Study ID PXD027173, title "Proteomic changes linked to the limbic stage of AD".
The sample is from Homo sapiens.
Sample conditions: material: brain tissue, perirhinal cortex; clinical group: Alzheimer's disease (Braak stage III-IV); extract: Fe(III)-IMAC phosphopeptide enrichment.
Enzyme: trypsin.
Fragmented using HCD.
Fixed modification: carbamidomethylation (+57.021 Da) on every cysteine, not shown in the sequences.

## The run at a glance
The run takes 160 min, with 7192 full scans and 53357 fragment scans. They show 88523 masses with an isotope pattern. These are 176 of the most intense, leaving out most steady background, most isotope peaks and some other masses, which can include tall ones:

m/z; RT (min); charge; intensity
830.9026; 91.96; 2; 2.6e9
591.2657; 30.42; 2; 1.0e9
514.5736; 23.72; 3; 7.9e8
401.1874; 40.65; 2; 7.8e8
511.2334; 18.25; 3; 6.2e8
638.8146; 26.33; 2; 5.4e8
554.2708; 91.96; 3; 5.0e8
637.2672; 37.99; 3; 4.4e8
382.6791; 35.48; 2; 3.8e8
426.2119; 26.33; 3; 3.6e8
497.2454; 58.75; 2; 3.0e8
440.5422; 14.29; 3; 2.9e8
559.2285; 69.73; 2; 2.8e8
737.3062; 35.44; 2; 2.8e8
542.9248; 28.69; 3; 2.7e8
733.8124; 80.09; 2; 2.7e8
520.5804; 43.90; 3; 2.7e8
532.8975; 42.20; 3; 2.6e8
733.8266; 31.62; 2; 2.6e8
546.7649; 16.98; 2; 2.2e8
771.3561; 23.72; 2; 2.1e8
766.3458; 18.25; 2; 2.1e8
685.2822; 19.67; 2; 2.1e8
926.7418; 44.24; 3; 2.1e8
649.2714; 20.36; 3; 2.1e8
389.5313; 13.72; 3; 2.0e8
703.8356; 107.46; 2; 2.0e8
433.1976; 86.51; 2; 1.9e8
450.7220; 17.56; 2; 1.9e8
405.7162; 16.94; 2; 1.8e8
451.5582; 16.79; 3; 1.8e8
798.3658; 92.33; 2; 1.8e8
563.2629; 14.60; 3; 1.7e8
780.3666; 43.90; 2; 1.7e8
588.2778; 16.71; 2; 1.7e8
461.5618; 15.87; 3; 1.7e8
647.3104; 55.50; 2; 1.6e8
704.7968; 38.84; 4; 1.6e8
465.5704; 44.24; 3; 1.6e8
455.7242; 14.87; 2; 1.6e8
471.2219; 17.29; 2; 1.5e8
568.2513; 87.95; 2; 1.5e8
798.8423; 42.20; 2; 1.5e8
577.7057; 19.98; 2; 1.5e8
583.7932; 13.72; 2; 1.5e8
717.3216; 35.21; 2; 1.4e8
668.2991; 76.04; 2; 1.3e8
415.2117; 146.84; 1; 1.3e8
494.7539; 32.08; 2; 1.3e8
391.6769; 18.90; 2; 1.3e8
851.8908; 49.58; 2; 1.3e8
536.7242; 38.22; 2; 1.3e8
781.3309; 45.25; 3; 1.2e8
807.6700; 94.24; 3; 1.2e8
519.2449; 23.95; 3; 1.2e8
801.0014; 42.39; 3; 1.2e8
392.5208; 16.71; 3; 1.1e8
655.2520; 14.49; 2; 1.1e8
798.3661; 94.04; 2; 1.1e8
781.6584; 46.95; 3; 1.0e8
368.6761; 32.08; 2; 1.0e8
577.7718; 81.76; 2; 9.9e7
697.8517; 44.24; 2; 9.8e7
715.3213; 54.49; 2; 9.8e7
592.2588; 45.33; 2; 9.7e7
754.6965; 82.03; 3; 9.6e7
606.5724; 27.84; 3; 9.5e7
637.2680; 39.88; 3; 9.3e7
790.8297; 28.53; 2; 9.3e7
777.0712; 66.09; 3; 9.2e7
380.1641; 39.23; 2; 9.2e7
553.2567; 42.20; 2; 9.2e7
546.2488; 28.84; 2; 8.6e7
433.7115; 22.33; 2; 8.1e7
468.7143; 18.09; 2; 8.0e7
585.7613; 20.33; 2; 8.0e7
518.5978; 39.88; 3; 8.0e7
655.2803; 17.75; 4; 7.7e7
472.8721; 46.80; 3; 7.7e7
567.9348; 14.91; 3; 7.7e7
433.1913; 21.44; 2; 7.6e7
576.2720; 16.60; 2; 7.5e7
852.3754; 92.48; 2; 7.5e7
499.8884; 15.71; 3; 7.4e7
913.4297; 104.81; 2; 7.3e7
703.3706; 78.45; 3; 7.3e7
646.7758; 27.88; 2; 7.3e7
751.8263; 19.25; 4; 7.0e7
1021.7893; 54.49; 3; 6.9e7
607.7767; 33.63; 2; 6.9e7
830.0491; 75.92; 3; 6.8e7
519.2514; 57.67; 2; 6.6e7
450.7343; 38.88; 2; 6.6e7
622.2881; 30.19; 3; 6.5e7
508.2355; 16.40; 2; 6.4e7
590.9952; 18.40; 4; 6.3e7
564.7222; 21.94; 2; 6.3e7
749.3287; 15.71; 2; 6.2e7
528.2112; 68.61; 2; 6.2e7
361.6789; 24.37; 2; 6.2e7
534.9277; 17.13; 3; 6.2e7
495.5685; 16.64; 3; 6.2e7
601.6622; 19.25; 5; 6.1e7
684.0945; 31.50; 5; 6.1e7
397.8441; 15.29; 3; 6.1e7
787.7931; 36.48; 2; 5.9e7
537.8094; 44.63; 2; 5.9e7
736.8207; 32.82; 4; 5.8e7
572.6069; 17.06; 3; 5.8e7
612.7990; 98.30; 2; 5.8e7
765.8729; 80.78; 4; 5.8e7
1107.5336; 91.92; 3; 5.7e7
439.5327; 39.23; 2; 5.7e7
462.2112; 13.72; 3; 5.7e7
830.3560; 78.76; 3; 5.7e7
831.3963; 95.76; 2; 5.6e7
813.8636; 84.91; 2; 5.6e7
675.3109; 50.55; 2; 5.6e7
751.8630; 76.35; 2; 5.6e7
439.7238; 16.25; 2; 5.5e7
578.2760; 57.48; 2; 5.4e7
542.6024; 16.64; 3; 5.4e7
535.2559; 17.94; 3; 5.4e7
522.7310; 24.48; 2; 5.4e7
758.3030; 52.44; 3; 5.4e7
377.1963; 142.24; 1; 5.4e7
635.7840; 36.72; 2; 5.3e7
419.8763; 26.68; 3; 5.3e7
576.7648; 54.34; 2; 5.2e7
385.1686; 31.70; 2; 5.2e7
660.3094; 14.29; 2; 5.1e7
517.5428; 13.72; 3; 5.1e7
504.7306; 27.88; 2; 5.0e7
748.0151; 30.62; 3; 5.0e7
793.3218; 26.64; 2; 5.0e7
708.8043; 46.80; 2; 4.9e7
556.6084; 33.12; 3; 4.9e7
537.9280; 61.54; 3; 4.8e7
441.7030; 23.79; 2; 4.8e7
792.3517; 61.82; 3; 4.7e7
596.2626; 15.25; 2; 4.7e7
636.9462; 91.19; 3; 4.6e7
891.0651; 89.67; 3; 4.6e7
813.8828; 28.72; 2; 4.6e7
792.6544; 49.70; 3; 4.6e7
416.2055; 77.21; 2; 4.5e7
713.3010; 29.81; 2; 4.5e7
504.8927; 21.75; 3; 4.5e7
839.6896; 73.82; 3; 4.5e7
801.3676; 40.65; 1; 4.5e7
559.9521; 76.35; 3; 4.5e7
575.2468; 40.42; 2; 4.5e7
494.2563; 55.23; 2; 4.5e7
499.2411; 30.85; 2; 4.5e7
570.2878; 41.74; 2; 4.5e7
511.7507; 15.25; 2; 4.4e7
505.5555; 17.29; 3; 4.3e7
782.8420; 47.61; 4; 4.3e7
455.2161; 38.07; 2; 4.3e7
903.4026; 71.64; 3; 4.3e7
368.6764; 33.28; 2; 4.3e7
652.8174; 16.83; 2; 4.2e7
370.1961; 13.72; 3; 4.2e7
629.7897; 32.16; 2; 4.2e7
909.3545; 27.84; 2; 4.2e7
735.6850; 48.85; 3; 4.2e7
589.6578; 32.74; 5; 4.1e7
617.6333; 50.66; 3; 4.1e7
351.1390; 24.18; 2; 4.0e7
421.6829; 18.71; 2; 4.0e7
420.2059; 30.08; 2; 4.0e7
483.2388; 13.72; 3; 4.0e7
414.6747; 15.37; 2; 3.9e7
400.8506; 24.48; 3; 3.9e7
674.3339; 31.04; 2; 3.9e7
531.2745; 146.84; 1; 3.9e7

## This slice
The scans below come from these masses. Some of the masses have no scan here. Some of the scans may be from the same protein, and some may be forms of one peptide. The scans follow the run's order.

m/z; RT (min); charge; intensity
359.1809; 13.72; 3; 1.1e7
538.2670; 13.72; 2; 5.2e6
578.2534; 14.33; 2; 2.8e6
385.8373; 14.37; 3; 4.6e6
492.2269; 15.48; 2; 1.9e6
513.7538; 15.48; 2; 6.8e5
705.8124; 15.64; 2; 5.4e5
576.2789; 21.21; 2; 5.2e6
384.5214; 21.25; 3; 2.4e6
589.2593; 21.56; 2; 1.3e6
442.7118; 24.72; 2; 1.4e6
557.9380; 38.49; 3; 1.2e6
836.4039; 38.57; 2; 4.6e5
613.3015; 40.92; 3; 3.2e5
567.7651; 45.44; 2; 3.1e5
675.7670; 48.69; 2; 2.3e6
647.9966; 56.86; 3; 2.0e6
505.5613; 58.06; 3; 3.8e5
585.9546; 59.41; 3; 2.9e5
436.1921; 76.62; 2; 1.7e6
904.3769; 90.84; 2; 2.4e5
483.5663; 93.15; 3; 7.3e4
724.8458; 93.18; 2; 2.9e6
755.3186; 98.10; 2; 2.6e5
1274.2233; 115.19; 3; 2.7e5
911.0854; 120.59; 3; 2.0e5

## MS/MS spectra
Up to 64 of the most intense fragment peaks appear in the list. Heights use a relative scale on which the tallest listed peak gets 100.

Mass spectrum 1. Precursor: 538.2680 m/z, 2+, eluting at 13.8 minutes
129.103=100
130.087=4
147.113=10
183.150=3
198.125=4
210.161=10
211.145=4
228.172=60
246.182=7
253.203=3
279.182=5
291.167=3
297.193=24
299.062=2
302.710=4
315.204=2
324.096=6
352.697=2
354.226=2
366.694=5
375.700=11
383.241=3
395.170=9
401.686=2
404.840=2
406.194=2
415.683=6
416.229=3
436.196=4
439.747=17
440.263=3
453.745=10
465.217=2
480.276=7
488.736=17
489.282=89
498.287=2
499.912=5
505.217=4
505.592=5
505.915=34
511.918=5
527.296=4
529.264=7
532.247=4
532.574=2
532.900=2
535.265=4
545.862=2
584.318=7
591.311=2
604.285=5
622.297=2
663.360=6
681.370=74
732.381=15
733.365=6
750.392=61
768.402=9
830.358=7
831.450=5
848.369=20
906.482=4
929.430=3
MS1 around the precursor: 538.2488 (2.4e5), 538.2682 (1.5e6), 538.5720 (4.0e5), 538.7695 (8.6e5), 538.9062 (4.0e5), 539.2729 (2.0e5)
Ions assigned:
y(1)-H2O+: 129.103
y(1)-NH3+: 130.087
y(1)+: 147.113
b(2)-H2O+: 210.161
b(2)-NH3+: 211.145
b(2)+: 228.172
y(2)+: 246.182
b(3)-H3PO4+: 297.193
b(8)-H3PO4++: 366.694
y(8)-H3PO4++: 375.700
y(3)+: 383.241
b(3)+: 395.170
b(8)++: 415.683
b(9)-H3PO4++: 416.229
PGSGH internal: 436.196
y(9)-H3PO4++: 439.747
y(4)+: 440.263
b(9)++: 465.217
y(9)++: 488.736
parent-H3PO4++: 489.282
y(5)+: 527.296
parent-H2O++: 529.264
PGSGHV internal: 535.265
y(6)+: 584.318
y(7)-H2O+: 663.360
y(7)+: 681.370
b(8)-H3PO4+: 732.381
y(8)-H3PO4+: 750.392
b(8)+: 830.358
b(9)-H3PO4+: 831.450
y(8)+: 848.369
b(9)+: 929.430
Match: VKS(+79.97)PGSGHVK
Certainty: 99%
Alternatives: none in contention
Protein: Tripartite motif-containing protein 2 (TRIM2, Q9C040)

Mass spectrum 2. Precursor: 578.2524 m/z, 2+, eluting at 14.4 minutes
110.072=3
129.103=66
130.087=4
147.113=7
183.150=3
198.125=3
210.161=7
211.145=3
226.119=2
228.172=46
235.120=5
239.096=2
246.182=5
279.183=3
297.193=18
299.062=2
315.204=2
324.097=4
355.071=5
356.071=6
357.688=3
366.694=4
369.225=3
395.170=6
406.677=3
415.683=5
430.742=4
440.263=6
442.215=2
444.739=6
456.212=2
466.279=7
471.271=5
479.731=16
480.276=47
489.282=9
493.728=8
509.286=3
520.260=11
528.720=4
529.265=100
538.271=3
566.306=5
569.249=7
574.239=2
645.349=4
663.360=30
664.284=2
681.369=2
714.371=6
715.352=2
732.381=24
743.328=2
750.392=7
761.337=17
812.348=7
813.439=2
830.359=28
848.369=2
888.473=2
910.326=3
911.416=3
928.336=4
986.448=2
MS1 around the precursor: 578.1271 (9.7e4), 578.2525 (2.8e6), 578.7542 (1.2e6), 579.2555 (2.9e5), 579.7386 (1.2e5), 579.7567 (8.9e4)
Against scan 1, this peptide measures about 79.97 Da heavier. Recurring here: that scan's b(2)+, b(3)+, y(1)+, y(2)+ and y(4)+. Shifted by that mass, divided by the ion's charge: scan 1's b(8)+ to 910.326, y(6)+ to 664.284, y(7)+ to 761.337, y(8)+ to 928.336, y(9)++ to 528.720.
Ions assigned:
immonium H: 110.072
y(1)-H2O+: 129.103
y(1)-NH3+: 130.087
y(1)+: 147.113
b(2)-H2O+: 210.161
b(2)-NH3+: 211.145
b(2)+: 228.172
y(2)+: 246.182
b(3)-H3PO4+: 297.193
b(3)+: 395.170
b(8)-H3PO4++: 406.677
y(8)-H3PO4++: 415.683
y(4)+: 440.263
b(9)-H3PO4++: 456.212
y(9)-H3PO4++: 479.731
y(5)-H3PO4+: 509.286
y(9)++: 528.720
parent-H3PO4++: 529.265
y(6)-H3PO4+: 566.306
parent-H2O++: 569.249
y(7)-H3PO4+: 663.360
y(6)+: 664.284
y(7)-H2O+: 743.328
y(7)+: 761.337
b(8)-H3PO4+: 812.348
y(8)-H3PO4+: 830.359
b(8)+: 910.326
b(9)-H3PO4+: 911.416
y(8)+: 928.336
Match: VKS(+79.97)PGS(+79.97)GHVK
Certainty: 99%
Alternatives: none in contention
Protein: Tripartite motif-containing protein 2 (TRIM2, Q9C040)

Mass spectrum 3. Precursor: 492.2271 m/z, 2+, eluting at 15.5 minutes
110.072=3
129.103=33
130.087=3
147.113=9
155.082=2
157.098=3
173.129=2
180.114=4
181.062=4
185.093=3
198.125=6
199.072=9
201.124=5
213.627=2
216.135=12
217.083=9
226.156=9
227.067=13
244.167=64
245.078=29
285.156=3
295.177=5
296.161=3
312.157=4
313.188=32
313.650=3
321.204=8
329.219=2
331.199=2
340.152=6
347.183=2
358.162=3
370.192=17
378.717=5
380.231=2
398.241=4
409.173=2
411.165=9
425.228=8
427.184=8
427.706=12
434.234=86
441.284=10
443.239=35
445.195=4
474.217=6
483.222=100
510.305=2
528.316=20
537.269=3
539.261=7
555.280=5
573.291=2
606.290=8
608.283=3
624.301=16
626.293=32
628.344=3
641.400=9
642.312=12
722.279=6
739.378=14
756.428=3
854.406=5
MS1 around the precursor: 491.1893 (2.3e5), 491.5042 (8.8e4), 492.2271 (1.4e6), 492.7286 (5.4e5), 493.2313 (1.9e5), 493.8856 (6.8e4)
Ions assigned:
y(1)-H2O+: 129.103
y(1)-NH3+: 130.087
y(1)+: 147.113
LS-CO internal: 173.129
SK-H2O internal: 198.125
LS internal: 201.124
SK internal: 216.135
a(2)+: 217.083
y(2)-H2O+: 226.156
b(2)-H2O+: 227.067
y(2)+: 244.167
b(2)+: 245.078
y(3)-H3PO4+: 313.188
y(5)++: 313.650
y(6)-H3PO4++: 321.204
LSK internal: 329.219
b(3)-H2O+: 340.152
b(3)+: 358.162
y(6)++: 370.192
y(7)-H3PO4++: 378.717
y(3)+: 411.165
b(4)-H2O+: 427.184
y(7)++: 427.706
y(4)-H3PO4+: 441.284
parent-H3PO4++: 443.239
b(4)+: 445.195
parent-H2O++: 483.222
y(5)-H3PO4+: 528.316
y(4)+: 539.261
b(5)-H2O+: 555.280
b(5)+: 573.291
y(5)-H2O+: 608.283
y(5)+: 626.293
y(6)-H3PO4+: 641.400
b(6)-H3PO4+: 642.312
b(6)-H2O+: 722.279
y(6)+: 739.378
y(7)-H3PO4+: 756.428
y(7)+: 854.406
Match: EDLSKS(+79.97)PK
Certainty: 99%
Alternatives: none in contention
Protein: Rho guanine nucleotide exchange factor 7 (ARHGEF7, Q14155)

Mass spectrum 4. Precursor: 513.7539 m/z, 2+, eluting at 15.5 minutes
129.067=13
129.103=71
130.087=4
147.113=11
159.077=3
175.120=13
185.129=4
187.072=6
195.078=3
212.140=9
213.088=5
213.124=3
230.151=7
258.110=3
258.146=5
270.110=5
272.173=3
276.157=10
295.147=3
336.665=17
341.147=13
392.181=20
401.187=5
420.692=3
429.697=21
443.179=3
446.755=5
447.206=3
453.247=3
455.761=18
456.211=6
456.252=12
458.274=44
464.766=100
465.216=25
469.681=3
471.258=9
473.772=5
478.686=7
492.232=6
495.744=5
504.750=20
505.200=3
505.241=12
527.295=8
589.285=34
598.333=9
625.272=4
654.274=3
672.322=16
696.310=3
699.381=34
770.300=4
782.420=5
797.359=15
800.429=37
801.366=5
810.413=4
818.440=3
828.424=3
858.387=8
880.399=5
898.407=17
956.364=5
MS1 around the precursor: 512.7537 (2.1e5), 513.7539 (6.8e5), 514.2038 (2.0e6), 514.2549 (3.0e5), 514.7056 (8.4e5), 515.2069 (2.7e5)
Ions assigned:
y(1)+: 175.120
b(2)-H2O+: 212.140
b(2)-NH3+: 213.124
b(2)+: 230.151
y(4)+: 458.274
parent-H3PO4++: 464.766
b(5)-H3PO4+: 471.258
parent-H2O++: 504.750
parent-NH3++: 505.241
y(5)-H3PO4+: 527.295
y(6)-H3PO4+: 598.333
y(5)+: 625.272
y(6)+: 696.310
y(7)-H3PO4+: 699.381
y(7)+: 797.359
y(8)-H3PO4+: 800.429
y(8)-H2O+: 880.399
y(8)+: 898.407
Match: KTTAS(+79.97)PSVR
Certainty: 99%
Alternatives: none in contention
Protein: Rab GTPase-activating protein 1 (RABGAP1, Q9Y3P9)

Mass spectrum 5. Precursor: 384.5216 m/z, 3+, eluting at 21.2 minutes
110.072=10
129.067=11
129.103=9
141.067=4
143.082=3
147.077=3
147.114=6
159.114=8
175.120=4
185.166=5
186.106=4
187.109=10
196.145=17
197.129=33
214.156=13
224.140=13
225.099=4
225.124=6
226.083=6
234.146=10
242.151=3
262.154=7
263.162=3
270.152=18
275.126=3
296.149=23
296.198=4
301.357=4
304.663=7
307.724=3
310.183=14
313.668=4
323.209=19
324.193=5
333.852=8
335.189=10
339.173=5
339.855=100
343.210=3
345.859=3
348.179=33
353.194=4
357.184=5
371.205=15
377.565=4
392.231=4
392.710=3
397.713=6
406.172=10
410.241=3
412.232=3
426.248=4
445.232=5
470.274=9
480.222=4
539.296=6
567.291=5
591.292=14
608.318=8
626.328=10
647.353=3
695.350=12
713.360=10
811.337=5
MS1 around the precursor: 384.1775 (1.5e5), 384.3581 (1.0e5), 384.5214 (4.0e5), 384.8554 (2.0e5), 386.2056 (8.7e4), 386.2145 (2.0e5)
Ions assigned:
immonium H: 110.072
y(1)-H2O+: 129.103
y(1)+: 147.114
y(3)++: 186.106
a(2)+: 214.156
b(2)-H2O+: 224.140
b(2)-NH3+: 225.124
y(2)+: 234.146
b(2)+: 242.151
y(5)-H3PO4++: 270.152
y(6)-H3PO4++: 313.668
b(3)-H2O+: 323.209
b(3)-NH3+: 324.193
y(3)-H2O+: 353.194
y(7)-H3PO4++: 357.184
y(3)+: 371.205
y(7)++: 406.172
b(4)-H2O+: 410.241
y(4)+: 470.274
y(5)-H3PO4+: 539.296
y(6)-H3PO4+: 626.328
y(7)-H3PO4+: 713.360
y(7)+: 811.337
Match: QLVSSS(+79.97)VHSK
Certainty: 90%
Alternatives: QLVSS(+79.97)SVHSK, probability 10%
Same sequence; the site is what is uncertain.
Protein: Cdc42 effector protein 4 (CDC42EP4, Q9H3Q1)

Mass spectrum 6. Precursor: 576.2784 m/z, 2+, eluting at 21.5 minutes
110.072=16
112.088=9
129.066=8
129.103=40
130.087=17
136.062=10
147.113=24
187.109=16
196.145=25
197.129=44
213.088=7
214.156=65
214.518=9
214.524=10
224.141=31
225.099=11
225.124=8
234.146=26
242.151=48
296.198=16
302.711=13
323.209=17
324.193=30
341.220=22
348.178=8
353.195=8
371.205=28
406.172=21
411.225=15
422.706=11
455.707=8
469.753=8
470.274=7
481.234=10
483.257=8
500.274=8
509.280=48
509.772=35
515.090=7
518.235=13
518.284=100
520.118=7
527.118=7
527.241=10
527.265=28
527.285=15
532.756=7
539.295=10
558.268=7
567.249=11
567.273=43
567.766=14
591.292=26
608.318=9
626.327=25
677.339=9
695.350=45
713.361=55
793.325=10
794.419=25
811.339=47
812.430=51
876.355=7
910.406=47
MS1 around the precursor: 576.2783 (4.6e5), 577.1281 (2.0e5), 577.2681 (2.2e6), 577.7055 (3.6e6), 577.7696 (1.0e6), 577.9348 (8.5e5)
The same neutral mass as scan 5, at another charge and at about the same time. Recurring here: that scan's b(2)+, y(1)+, y(2)+, y(3)+, y(4)+, y(7)+ and y(7)++.
Ions assigned:
immonium H: 110.072
y(1)-H2O+: 129.103
y(1)-NH3+: 130.087
y(1)+: 147.113
VS internal: 187.109
a(2)+: 214.156
b(2)-H2O+: 224.141
HS internal: 225.099
b(2)-NH3+: 225.124
y(2)+: 234.146
b(2)+: 242.151
b(3)-H2O+: 323.209
b(3)-NH3+: 324.193
b(3)+: 341.220
y(3)-H2O+: 353.195
y(3)+: 371.205
y(7)++: 406.172
b(4)-NH3+: 411.225
y(8)++: 455.707
y(4)+: 470.274
parent-H3PO4++: 527.285
y(5)-H3PO4+: 539.295
parent-H2O++: 567.273
parent-NH3++: 567.766
y(6)-H3PO4+: 626.327
y(7)-H3PO4+: 713.361
y(7)-H2O+: 793.325
y(7)+: 811.339
y(8)-H3PO4+: 812.430
y(8)+: 910.406
Match: QLVSSS(+79.97)VHSK
Certainty: 90%
Alternatives: QLVSS(+79.97)SVHSK, probability 5%
Same sequence; the site is what is uncertain.
Protein: Cdc42 effector protein 4 (CDC42EP4, Q9H3Q1)

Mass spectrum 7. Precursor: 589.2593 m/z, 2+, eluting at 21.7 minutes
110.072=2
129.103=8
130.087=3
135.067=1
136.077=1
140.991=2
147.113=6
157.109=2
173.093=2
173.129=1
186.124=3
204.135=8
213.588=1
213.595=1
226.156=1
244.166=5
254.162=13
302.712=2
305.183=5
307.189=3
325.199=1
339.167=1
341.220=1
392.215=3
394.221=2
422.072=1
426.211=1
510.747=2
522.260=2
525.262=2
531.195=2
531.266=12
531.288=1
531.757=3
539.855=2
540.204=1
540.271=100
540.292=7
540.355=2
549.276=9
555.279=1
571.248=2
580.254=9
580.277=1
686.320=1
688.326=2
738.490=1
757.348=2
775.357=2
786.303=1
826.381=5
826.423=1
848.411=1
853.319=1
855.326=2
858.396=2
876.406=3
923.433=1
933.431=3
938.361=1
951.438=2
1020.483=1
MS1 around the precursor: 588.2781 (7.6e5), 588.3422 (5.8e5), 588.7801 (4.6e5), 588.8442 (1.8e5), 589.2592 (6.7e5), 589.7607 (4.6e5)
Ions assigned:
y(1)-H2O+: 129.103
y(1)-NH3+: 130.087
immonium Y: 136.077
y(1)+: 147.113
y(2)-H2O+: 186.124
y(2)+: 204.135
b(2)+: 254.162
y(3)+: 305.183
b(3)-H2O+: 307.189
b(3)+: 325.199
y(4)+: 392.215
b(4)-H3PO4+: 394.221
b(5)-H3PO4+: 525.262
parent-H3PO4++: 540.271
y(5)+: 555.279
parent-H2O++: 580.254
y(6)+: 686.320
b(6)-H3PO4+: 688.326
b(7)-H3PO4+: 775.357
b(6)+: 786.303
y(8)-H3PO4+: 826.381
y(7)+: 853.319
b(7)-H2O+: 855.326
b(8)-H3PO4+: 876.406
y(9)-H3PO4+: 923.433
b(9)-H3PO4+: 933.431
Match: RPAS(+79.97)MYSTGK
Certainty: 99%
Alternatives: none in contention
Protein: Tripartite motif-containing protein 2 (TRIM2, Q9C040)

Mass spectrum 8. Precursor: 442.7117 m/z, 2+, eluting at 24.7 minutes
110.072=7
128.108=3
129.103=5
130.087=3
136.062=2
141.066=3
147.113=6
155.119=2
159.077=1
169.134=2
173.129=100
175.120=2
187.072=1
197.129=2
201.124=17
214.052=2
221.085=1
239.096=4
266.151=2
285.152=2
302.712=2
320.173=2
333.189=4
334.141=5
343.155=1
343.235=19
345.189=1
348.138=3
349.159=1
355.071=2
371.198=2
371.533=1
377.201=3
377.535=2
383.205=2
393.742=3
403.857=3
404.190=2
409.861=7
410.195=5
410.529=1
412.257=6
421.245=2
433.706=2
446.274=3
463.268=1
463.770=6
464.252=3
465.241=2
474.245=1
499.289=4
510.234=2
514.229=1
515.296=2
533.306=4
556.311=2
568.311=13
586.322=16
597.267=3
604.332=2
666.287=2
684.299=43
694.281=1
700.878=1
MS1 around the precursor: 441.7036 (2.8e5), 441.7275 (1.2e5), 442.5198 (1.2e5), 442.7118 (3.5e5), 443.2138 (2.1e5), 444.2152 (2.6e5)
Ions assigned:
y(1)-H2O+: 129.103
y(1)-NH3+: 130.087
y(1)+: 147.113
PV-CO internal: 169.134
a(2)+: 173.129
PV internal: 197.129
b(2)+: 201.124
y(6)-NH3++: 334.141
y(3)+: 343.235
y(4)-H3PO4+: 412.257
parent-H2O++: 433.706
y(5)-H3PO4+: 499.289
y(4)+: 510.234
y(6)-H3PO4+: 586.322
y(5)+: 597.267
y(6)-H2O+: 666.287
y(6)+: 684.299
Match: SLSSS(+79.97)PVK
Certainty: 98%
Alternatives: none in contention
Protein: Cdc42 effector protein 4 (CDC42EP4, Q9H3Q1)

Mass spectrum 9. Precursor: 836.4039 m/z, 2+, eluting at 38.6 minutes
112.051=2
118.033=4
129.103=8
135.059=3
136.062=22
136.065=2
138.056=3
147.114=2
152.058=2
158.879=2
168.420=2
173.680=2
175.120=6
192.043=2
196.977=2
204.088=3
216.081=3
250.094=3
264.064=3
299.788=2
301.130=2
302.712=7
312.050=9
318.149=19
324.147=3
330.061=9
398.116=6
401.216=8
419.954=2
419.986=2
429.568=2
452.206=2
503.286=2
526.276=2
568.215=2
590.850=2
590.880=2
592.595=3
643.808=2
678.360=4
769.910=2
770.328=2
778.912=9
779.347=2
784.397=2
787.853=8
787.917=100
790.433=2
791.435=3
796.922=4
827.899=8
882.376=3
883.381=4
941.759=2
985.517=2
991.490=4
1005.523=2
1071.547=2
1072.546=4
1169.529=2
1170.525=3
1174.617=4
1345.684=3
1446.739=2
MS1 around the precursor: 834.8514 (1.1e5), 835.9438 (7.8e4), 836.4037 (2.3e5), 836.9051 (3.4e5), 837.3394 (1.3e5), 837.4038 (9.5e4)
Ions assigned:
y(1)+: 175.120
y(3)+: 401.216
b(5)+: 503.286
y(4)+: 568.215
y(7)-H3PO4+: 784.397
b(8)+: 790.433
parent-NH3++: 827.899
y(7)+: 882.376
b(10)+: 1005.523
y(10)-H3PO4+: 1071.547
y(10)+: 1169.529
Match: KTSSVSSISQVS(+79.97)PER
Certainty: 90%
Alternatives: none in contention
Protein: Phosphatidylinositol 4-kinase alpha (PI4KA, P42356)

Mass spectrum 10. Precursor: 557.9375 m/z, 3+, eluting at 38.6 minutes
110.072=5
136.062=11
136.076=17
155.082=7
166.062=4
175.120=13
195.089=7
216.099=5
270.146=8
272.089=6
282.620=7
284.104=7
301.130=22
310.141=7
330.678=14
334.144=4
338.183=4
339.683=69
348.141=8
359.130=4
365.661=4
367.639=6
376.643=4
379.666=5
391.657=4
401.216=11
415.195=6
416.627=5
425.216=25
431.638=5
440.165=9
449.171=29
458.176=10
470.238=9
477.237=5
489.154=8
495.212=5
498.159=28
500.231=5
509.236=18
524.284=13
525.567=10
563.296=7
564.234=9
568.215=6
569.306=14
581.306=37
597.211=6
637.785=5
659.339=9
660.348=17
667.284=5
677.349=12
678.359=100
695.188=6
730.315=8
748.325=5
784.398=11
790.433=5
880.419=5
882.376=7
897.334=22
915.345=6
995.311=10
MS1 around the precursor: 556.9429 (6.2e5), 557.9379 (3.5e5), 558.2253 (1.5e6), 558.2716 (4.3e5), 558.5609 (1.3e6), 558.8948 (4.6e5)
The same neutral mass as scan 9, at another charge and at about the same time. Shared peaks include scan 9's b(8)+, y(1)+, y(3)+, y(4)+ and y(7)+.
Ions assigned:
y(1)+: 175.120
y(5)++: 334.144
y(3)+: 401.216
y(4)-H3PO4+: 470.238
y(4)+: 568.215
y(5)-H3PO4+: 569.306
b(7)-H2O+: 659.339
y(5)+: 667.284
b(7)+: 677.349
y(7)-H3PO4+: 784.398
b(8)+: 790.433
y(7)+: 882.376
Match: KTSSVSSISQVS(+79.97)PER
Certainty: 90%
Alternatives: none in contention
Protein: Phosphatidylinositol 4-kinase alpha (PI4KA, P42356)

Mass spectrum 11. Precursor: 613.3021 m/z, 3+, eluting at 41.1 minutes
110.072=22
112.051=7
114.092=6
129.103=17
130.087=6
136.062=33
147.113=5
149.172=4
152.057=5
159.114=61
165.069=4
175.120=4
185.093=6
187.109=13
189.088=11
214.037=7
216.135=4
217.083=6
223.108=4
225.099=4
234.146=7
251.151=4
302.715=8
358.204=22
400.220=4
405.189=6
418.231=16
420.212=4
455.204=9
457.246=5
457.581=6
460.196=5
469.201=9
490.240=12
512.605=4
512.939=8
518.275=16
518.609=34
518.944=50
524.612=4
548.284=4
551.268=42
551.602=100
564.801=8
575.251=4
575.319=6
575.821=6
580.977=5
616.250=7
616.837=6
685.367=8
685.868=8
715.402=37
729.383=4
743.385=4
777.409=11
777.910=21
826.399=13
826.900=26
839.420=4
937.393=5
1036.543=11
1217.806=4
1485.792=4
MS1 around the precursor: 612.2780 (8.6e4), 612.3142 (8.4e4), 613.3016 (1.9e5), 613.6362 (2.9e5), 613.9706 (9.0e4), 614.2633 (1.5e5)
Ions assigned:
immonium H: 110.072
y(1)-H2O+: 129.103
y(1)-NH3+: 130.087
y(1)+: 147.113
a(2)+: 159.114
b(2)+: 187.109
y(2)-H2O+: 216.135
y(2)+: 234.146
y(7)++: 358.204
y(4)-H2O+: 400.220
y(4)+: 418.231
b(5)-H2O+: 490.240
PSHPV internal: 518.275
y(15)+++: 551.268
y(11)++: 575.319
y(11)++ iso1: 575.821
PSHT(+79.97)L internal: 616.250
y(12)-H3PO4++: 616.837
y(13)-H3PO4++: 685.367
y(13)-H3PO4++ iso1: 685.868
y(7)+: 715.402
y(15)-H3PO4++: 777.409
y(15)++: 826.399
y(10)+: 1036.543
Match: SVPSHT(+79.97)LPSHPVTPSSK
Certainty: 98%
Alternatives: none in contention
Protein: Rho guanine nucleotide exchange factor 7 (ARHGEF7, Q14155)

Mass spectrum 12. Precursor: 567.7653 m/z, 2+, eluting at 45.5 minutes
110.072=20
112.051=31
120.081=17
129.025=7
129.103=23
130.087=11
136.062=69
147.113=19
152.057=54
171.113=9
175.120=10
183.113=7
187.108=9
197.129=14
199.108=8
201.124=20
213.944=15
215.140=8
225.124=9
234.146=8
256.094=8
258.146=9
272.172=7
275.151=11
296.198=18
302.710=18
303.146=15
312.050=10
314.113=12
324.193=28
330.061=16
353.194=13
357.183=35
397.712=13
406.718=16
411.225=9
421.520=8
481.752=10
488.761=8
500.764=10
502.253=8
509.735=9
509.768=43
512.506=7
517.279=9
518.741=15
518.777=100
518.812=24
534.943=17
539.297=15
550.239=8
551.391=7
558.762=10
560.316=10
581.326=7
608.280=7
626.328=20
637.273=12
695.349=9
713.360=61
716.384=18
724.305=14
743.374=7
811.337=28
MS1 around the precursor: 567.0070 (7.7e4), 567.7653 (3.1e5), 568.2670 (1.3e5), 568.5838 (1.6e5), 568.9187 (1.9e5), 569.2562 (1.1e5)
Against scan 6, this peptide measures about 17.03 Da lighter. The peaks in common include that scan's y(1)+ and y(7)+. Moved by the same mass: that scan's b(2)+ to 225.124, b(3)+ to 324.193.
Ions assigned:
immonium H: 110.072
y(1)-H2O+: 129.103
y(1)-NH3+: 130.087
y(1)+: 147.113
VS internal: 187.108
a(2)+: 197.129
b(2)+: 225.124
a(3)+: 296.198
y(2)+: 314.113
b(3)+: 324.193
y(3)-H3PO4+: 353.194
y(7)-H3PO4++: 357.183
y(8)-H3PO4++: 406.718
b(4)+: 411.225
parent-H3PO4++: 518.777
y(5)-H3PO4+: 539.297
y(4)+: 550.239
parent-H2O++: 558.762
y(6)-H3PO4+: 626.328
y(5)+: 637.273
y(7)-H3PO4+: 713.360
y(6)+: 724.305
y(7)+: 811.337
Match: (-17.03)-QLVSSSVHS(+79.97)K
Certainty: 98%
Alternatives: none in contention
Protein: Cdc42 effector protein 4 (CDC42EP4, Q9H3Q1)

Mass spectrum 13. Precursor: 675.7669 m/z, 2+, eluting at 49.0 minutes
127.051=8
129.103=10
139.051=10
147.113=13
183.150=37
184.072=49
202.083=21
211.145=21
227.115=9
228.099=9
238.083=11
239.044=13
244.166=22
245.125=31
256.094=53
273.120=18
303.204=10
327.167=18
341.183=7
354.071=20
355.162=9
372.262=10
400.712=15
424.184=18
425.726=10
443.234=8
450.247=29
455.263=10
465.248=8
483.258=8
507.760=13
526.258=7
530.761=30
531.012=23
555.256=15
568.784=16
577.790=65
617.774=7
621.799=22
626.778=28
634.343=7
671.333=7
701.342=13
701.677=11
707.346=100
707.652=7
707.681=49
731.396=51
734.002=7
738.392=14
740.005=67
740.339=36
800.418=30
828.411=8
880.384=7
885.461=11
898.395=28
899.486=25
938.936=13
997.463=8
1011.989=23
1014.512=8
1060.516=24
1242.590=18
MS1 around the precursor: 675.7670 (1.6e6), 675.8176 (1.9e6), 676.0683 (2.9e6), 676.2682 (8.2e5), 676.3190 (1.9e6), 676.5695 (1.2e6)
Ions assigned:
y(1)-H2O+: 129.103
y(1)+: 147.113
b(2)+: 239.044
b(3)-H3PO4+: 256.094
y(3)+: 303.204
b(3)+: 354.071
b(4)-H3PO4+: 355.162
y(8)-H3PO4++: 400.712
y(9)-H3PO4++: 450.247
y(10)-H3PO4++: 507.760
parent-H3PO4++: 626.778
y(6)+: 634.343
y(7)+: 731.396
y(8)-H3PO4+: 800.418
y(8)-H2O+: 880.384
y(8)+: 898.395
y(9)-H3PO4+: 899.486
y(9)+: 997.463
y(10)-H3PO4+: 1014.512
Match: S(+79.97)ADVS(+79.97)PTTEGVK
Certainty: 99%
Alternatives: none in contention
Protein: Tripartite motif-containing protein 2 (TRIM2, Q9C040)

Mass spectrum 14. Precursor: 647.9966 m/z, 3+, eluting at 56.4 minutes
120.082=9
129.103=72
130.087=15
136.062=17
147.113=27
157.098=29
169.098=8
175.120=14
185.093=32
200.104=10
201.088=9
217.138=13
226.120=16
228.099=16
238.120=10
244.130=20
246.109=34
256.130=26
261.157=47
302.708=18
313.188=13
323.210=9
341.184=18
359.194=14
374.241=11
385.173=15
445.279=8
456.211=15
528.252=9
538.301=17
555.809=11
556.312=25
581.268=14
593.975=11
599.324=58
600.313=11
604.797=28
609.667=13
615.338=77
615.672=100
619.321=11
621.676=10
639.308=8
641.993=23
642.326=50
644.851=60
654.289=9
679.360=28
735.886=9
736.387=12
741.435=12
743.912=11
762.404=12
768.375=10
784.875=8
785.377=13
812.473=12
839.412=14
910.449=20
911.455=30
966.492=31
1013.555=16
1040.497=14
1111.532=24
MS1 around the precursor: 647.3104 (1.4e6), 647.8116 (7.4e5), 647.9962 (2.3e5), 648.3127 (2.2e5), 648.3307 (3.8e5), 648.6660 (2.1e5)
Ions assigned:
immonium F: 120.082
y(1)-H2O+: 129.103
y(1)-NH3+: 130.087
y(1)+: 147.113
b(3)-H2O+: 228.099
y(2)-NH3+: 244.130
b(3)+: 246.109
y(2)+: 261.157
PPK internal: 323.210
b(4)-H2O+: 341.184
b(4)+: 359.194
y(3)+: 374.241
y(4)+: 445.279
b(6)-H3PO4+: 556.312
b(12)-H3PO4++: 599.324
parent-H3PO4+++: 615.338
parent-H3PO4+++ iso1: 615.672
b(12)-H2O++: 639.308
parent-H2O+++: 641.993
parent-NH3+++: 642.326
y(12)++: 644.851
b(6)+: 654.289
y(13)-H3PO4++: 679.360
b(15)-H3PO4++: 735.886
b(15)-H3PO4++ iso1: 736.387
y(7)+: 762.404
b(15)++: 784.875
b(15)++ iso1: 785.377
y(9)+: 966.492
Match: SGTLKS(+79.97)PPKGFDTTAINK
Certainty: 99%
Alternatives: none in contention
Protein: Rho guanine nucleotide exchange factor 7 (ARHGEF7, Q14155)

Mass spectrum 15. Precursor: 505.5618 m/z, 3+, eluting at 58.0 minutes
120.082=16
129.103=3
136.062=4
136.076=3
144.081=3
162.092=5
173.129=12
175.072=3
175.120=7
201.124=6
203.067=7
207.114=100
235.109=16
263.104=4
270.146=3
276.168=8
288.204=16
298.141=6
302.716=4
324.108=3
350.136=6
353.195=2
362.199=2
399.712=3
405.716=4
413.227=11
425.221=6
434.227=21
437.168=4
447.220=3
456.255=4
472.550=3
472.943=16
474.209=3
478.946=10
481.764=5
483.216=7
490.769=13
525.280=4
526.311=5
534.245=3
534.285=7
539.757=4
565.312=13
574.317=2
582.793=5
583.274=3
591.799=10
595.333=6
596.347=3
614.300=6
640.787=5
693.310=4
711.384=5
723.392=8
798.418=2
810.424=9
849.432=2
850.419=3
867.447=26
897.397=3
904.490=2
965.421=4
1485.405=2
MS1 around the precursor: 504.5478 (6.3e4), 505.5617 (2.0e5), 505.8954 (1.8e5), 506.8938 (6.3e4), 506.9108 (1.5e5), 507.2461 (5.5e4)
Ions assigned:
immonium F: 120.082
SL-CO internal: 173.129
DS-CO internal: 175.072
y(1)+: 175.120
SL internal: 201.124
DS internal: 203.067
b(2)+: 235.109
FD internal: 263.104
y(2)+: 276.168
b(3)+: 350.136
y(6)-H3PO4++: 362.199
y(7)-H3PO4++: 405.716
y(3)+: 413.227
y(8)-H3PO4++: 434.227
b(4)+: 437.168
y(8)-H2O++: 474.209
y(8)++: 483.216
y(9)-H3PO4++: 490.769
y(4)+: 526.311
y(10)-H3PO4++: 534.285
y(9)++: 539.757
y(10)++: 583.274
y(11)-H3PO4++: 591.799
y(5)-H3PO4+: 595.333
y(11)++: 640.787
y(5)+: 693.310
y(6)-H3PO4+: 723.392
y(7)-H3PO4+: 810.424
y(8)-H3PO4+: 867.447
y(8)+: 965.421
Match: SFDSLGSQS(+79.97)LHTR
Certainty: 99%
Alternatives: none in contention
Protein: Rho guanine nucleotide exchange factor 7 (ARHGEF7, Q14155)

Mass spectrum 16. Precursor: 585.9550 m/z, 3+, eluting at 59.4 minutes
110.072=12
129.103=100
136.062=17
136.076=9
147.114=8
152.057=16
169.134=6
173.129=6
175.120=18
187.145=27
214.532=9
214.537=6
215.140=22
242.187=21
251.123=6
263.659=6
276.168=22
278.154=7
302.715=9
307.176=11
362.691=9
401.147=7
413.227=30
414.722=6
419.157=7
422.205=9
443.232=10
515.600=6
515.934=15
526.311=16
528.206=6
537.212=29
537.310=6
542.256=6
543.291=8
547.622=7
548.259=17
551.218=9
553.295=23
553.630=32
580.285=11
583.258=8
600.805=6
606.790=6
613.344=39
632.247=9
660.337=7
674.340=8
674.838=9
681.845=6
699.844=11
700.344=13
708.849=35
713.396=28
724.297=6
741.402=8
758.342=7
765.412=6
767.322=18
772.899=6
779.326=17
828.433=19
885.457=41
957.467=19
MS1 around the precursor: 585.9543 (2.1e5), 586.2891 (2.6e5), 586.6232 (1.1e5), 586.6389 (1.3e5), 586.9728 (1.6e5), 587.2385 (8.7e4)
Against scan 15, this peptide measures about 241.18 Da heavier. The peaks in common include scan 15's y(1)+, y(2)+, y(3)+ and y(4)+.
Ions assigned:
immonium H: 110.072
y(1)+: 175.120
b(2)+: 242.187
y(4)++: 263.659
y(2)+: 276.168
y(5)++: 307.176
y(6)-NH3++: 362.691
y(3)+: 413.227
y(7)++: 414.722
y(8)++: 443.232
y(4)+: 526.311
y(10)++: 543.291
y(14)+++: 548.259
parent-H3PO4+++: 553.295
parent-H3PO4+++ iso1: 553.630
parent-NH3+++: 580.285
y(11)++: 600.805
y(5)+: 613.344
b(6)-H3PO4+: 660.337
y(12)++: 674.340
y(12)++ iso1: 674.838
y(13)-H3PO4++: 708.849
y(6)+: 741.402
y(14)-H3PO4++: 772.899
y(7)+: 828.433
y(8)+: 885.457
Match: IKS(+79.97)FDSLGSQSLHTR
Certainty: 99%
Alternatives: none in contention
Protein: Rho guanine nucleotide exchange factor 7 (ARHGEF7, Q14155)

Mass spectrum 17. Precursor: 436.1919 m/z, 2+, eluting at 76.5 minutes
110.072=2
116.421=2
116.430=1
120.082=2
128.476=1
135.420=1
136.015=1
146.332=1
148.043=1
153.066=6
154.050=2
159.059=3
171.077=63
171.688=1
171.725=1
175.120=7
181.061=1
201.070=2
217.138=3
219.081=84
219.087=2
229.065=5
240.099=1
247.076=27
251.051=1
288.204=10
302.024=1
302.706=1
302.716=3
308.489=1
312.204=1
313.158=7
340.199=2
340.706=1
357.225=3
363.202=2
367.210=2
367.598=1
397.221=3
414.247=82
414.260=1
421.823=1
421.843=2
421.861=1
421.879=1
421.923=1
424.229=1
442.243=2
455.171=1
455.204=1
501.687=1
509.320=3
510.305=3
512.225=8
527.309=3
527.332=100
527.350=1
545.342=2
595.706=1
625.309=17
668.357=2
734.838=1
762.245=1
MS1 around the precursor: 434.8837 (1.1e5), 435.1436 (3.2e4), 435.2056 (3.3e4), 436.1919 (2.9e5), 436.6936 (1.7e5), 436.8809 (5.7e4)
Ions assigned:
y(1)+: 175.120
a(2)+: 219.081
b(2)-H2O+: 229.065
b(2)+: 247.076
y(2)+: 288.204
y(5)++: 313.158
y(3)-H3PO4+: 357.225
y(4)-H3PO4+: 414.247
y(3)+: 455.204
y(4)+: 512.225
y(5)-H3PO4+: 527.332
y(5)+: 625.309
Match: DMLGS(+79.97)LR
Certainty: 98%
Alternatives: none in contention
Protein: Cdc42 effector protein 4 (CDC42EP4, Q9H3Q1)

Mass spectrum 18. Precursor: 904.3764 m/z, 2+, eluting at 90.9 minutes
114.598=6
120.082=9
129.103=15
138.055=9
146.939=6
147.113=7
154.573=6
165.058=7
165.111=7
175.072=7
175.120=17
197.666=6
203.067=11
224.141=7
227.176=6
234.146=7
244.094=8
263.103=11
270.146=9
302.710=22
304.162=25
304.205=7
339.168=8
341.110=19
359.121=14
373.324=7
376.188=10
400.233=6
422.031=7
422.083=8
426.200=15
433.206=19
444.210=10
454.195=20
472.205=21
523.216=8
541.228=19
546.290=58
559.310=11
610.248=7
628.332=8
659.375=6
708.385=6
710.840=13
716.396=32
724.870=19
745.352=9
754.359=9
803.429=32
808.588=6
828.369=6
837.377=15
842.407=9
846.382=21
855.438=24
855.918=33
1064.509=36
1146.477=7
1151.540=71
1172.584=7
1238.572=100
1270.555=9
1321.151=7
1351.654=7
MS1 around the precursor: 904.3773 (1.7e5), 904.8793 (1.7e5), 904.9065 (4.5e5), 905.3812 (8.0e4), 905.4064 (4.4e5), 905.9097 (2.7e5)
Ions assigned:
a(2)+: 175.072
y(1)+: 175.120
b(2)+: 203.067
IL internal: 227.176
y(2)+: 304.162
b(4)-H3PO4+: 359.121
y(3)+: 433.206
b(5)-H3PO4+: 472.205
y(4)+: 546.290
y(5)+: 659.375
y(13)-H3PO4++: 710.840
y(6)+: 716.396
y(14)-H3PO4++: 754.359
y(7)+: 803.429
y(9)+: 1064.509
y(10)+: 1151.540
y(11)+: 1238.572
y(12)+: 1351.654
Match: DSSS(+79.97)LSSCTSGILEER
Certainty: 75%
Alternatives: DSS(+79.97)SLSSCTSGILEER, probability 20%
Same sequence; the site is what is uncertain.
Protein: Cdc42 effector protein 4 (CDC42EP4, Q9H3Q1)

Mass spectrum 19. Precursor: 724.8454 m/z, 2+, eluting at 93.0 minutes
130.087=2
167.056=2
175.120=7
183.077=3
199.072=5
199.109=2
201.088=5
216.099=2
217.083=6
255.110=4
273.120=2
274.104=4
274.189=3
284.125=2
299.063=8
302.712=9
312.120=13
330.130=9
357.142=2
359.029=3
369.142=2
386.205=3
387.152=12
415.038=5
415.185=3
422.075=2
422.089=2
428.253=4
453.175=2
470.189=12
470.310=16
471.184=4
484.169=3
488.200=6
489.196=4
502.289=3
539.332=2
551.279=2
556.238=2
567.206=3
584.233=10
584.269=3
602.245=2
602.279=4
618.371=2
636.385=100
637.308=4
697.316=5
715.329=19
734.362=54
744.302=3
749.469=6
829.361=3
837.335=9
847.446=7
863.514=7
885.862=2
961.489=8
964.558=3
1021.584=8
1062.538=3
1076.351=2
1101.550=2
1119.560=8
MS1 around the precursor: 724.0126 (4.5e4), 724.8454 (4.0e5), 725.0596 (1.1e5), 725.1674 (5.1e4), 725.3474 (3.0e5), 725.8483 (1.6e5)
Ions assigned:
y(1)+: 175.120
b(2)-H2O+: 183.077
SE-H2O internal: 199.072
b(2)+: 201.088
TN internal: 216.099
SE internal: 217.083
GTN-H2O internal: 255.110
GTN internal: 273.120
SEG internal: 274.104
y(2)+: 274.189
b(3)-H2O+: 312.120
b(3)+: 330.130
b(4)-H2O+: 369.142
GTNI internal: 386.205
b(4)+: 387.152
b(5)-H2O+: 470.189
y(4)+: 470.310
b(5)+: 488.200
y(5)-H3PO4+: 539.332
y(10)-H2O++: 551.279
b(6)-H2O+: 584.233
b(6)+: 602.245
y(6)-H3PO4+: 636.385
y(5)+: 637.308
b(7)-H2O+: 697.316
b(7)+: 715.329
y(6)+: 734.362
y(7)-H3PO4+: 749.469
y(7)+: 847.446
y(8)-H3PO4+: 863.514
y(8)+: 961.489
y(9)-H3PO4+: 964.558
y(10)-H3PO4+: 1021.584
y(9)+: 1062.538
y(10)-H2O+: 1101.550
y(10)+: 1119.560
Match: (+42.01)-ASEGTNIPS(+79.97)PVVR
Certainty: 99%
Alternatives: none in contention
Protein: Tripartite motif-containing protein 2 (TRIM2, Q9C040)

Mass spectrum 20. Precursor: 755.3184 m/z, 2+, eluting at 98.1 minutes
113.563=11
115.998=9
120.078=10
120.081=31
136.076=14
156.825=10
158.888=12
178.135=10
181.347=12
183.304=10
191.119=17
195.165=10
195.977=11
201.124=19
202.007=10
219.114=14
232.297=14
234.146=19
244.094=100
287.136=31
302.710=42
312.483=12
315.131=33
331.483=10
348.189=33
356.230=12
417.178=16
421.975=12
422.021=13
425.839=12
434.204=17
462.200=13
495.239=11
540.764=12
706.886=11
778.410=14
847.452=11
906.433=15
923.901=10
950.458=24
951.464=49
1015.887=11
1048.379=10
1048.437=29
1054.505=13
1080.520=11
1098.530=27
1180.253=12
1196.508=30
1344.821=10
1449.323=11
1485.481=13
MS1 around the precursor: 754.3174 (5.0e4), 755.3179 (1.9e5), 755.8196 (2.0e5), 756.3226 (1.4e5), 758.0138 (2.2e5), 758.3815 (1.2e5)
Ions assigned:
immonium F: 120.081
y(2)+: 234.146
b(3)+: 244.094
a(4)+: 287.136
b(4)+: 315.131
y(3)+: 348.189
a(5)+: 434.204
b(5)+: 462.200
y(7)-H3PO4+: 778.410
y(9)-H3PO4+: 950.458
y(9)+: 1048.437
Match: AGDAFGDTS(+79.97)FLNSK
Certainty: 55%
Alternatives: AGDAFGDT(+79.97)SFLNSK, probability 30%
Same sequence; the site is what is uncertain.
Protein: Cdc42 effector protein 4 (CDC42EP4, Q9H3Q1)

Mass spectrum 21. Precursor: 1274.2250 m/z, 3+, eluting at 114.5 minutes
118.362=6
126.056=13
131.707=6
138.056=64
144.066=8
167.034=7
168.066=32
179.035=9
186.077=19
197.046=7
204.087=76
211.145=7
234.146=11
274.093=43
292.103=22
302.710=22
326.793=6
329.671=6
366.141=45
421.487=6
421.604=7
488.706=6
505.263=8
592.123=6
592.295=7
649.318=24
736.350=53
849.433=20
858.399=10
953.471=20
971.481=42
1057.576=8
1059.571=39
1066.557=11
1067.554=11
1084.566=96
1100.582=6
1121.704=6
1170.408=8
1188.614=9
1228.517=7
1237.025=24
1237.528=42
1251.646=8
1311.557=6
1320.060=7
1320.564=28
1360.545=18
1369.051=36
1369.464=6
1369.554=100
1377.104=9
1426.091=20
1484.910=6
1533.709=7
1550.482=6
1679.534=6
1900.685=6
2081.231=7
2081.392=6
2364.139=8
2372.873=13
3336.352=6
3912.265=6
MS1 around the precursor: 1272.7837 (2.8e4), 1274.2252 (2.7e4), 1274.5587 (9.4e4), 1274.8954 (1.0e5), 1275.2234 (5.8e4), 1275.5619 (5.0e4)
Ions assigned:
b(2)+: 211.145
y(2)+: 234.146
y(5)+: 505.263
y(6)+: 592.295
y(7)+: 649.318
y(8)+: 736.350
y(9)+: 849.433
b(10)-H2O+: 953.471
b(10)+: 971.481
y(11)+: 1059.571
b(11)-H2O+: 1066.557
b(11)-H2O+ iso1: 1067.554
b(11)+: 1084.566
y(12)+: 1188.614
y(23)-NH3++: 1228.517
y(23)++: 1237.025
y(23)++ iso1: 1237.528
y(25)-H3PO4++: 1320.060
y(25)-NH3++: 1360.545
y(25)++: 1369.051
y(25)++ iso1: 1369.554
Match: LPQSGSQSSVIPS(+79.97)PPEDDEEEDNDEPLLSGSGDVSK
Certainty: 90%
Alternatives: none in contention
Protein: Rab GTPase-activating protein 1 (RABGAP1, Q9Y3P9)

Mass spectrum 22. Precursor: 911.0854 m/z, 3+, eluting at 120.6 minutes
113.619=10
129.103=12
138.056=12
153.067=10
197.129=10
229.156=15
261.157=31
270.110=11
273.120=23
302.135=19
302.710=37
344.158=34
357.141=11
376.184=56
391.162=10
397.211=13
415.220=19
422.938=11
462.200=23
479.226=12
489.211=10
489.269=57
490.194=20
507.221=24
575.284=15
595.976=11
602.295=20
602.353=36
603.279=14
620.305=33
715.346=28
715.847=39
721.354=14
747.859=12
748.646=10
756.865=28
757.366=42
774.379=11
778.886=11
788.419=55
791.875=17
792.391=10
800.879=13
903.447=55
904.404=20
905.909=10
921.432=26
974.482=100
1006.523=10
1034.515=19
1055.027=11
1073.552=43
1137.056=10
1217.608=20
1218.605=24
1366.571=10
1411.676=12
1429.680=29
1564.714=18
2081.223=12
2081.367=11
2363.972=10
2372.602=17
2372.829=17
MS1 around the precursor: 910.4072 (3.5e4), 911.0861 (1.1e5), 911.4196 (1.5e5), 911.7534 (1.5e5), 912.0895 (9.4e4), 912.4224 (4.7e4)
Ions assigned:
y(1)-H2O+: 129.103
y(2)+: 261.157
PDG internal: 270.110
b(3)+: 273.120
TAE internal: 302.135
b(4)+: 344.158
PDGS internal: 357.141
y(3)+: 376.184
LTAE internal: 415.220
y(9)-NH3++: 479.226
b(5)-H2O+: 489.211
y(4)+: 489.269
b(5)-NH3+: 490.194
b(5)+: 507.221
b(6)-H2O+: 602.295
y(5)+: 602.353
b(6)-NH3+: 603.279
b(6)+: 620.305
y(14)++: 715.346
y(14)++ iso1: 715.847
b(7)+: 721.354
y(15)-H3PO4++: 756.865
y(15)-H3PO4++ iso1: 757.366
b(8)-H2O+: 774.379
y(7)+: 788.419
b(8)+: 792.391
y(8)+: 903.447
b(9)-NH3+: 904.404
y(17)++: 905.909
b(9)+: 921.432
y(9)+: 974.482
a(10)+: 1006.523
b(10)+: 1034.515
y(10)+: 1073.552
y(12)+: 1217.608
y(12)+ iso1: 1218.605
y(14)-H2O+: 1411.676
y(14)+: 1429.680
Match: TGNAYLTAELST(+79.97)PDGSVADGEILDNK
Certainty: 95%
Alternatives: TGNAYLTAELS(+79.97)TPDGSVADGEILDNK, probability 5%
Same sequence; the site is what is uncertain.
Protein: Tripartite motif-containing protein 2 (TRIM2, Q9C040)

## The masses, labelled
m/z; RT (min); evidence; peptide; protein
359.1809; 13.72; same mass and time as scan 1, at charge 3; VKS(+79.97)PGSGHVK; TRIM2
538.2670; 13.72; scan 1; VKS(+79.97)PGSGHVK; TRIM2
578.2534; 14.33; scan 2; VKS(+79.97)PGS(+79.97)GHVK; TRIM2
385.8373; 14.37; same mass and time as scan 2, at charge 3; VKS(+79.97)PGS(+79.97)GHVK; TRIM2
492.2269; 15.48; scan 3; EDLSKS(+79.97)PK; ARHGEF7
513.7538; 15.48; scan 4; KTTAS(+79.97)PSVR; RABGAP1
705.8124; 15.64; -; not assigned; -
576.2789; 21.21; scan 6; QLVSSS(+79.97)VHSK (site uncertain); CDC42EP4
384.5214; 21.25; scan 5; QLVSSS(+79.97)VHSK (site uncertain); CDC42EP4
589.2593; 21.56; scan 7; RPAS(+79.97)MYSTGK; TRIM2
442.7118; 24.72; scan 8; SLSSS(+79.97)PVK; CDC42EP4
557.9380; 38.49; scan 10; KTSSVSSISQVS(+79.97)PER; PI4KA
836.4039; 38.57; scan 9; KTSSVSSISQVS(+79.97)PER; PI4KA
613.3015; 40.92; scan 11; SVPSHT(+79.97)LPSHPVTPSSK; ARHGEF7
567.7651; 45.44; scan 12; (-17.03)-QLVSSSVHS(+79.97)K; CDC42EP4
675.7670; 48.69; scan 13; S(+79.97)ADVS(+79.97)PTTEGVK; TRIM2
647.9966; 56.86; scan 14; SGTLKS(+79.97)PPKGFDTTAINK; ARHGEF7
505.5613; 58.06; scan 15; SFDSLGSQS(+79.97)LHTR; ARHGEF7
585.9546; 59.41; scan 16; IKS(+79.97)FDSLGSQSLHTR; ARHGEF7
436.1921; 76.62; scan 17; DMLGS(+79.97)LR; CDC42EP4
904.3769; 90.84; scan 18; DSSS(+79.97)LSSCTSGILEER (site uncertain); CDC42EP4
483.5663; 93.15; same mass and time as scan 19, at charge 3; (+42.01)-ASEGTNIPS(+79.97)PVVR; TRIM2
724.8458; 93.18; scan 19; (+42.01)-ASEGTNIPS(+79.97)PVVR; TRIM2
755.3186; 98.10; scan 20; AGDAFGDTS(+79.97)FLNSK (site uncertain); CDC42EP4
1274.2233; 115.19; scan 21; LPQSGSQSSVIPS(+79.97)PPEDDEEEDNDEPLLSGSGDVSK; RABGAP1
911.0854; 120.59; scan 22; TGNAYLTAELST(+79.97)PDGSVADGEILDNK (site uncertain); TRIM2

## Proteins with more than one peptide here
- Scans 1, 2, 7, 13, 19 and 22: 5 peptides of Tripartite motif-containing protein 2 (TRIM2, Q9C040). These scans cover residues 2-14, 360-385, 424-435, 438-447 and 453-462 of its 744 residues.
- Scans 3, 11, 14, 15 and 16: 5 peptides of Rho guanine nucleotide exchange factor 7 (ARHGEF7, Q14155). These scans cover residues 151-165, 252-269, 591-607 and 671-678 of its 803 residues.
- Scans 4 and 21: 2 peptides of Rab GTPase-activating protein 1 (RABGAP1, Q9Y3P9). These scans cover residues 487-531 of its 1069 residues.
- Scans 5, 6, 8, 12, 17, 18 and 20: 5 peptides of Cdc42 effector protein 4 (CDC42EP4, Q9H3Q1). These scans cover residues 6-15, 43-56, 101-107, 138-145 and 306-321 of its 356 residues.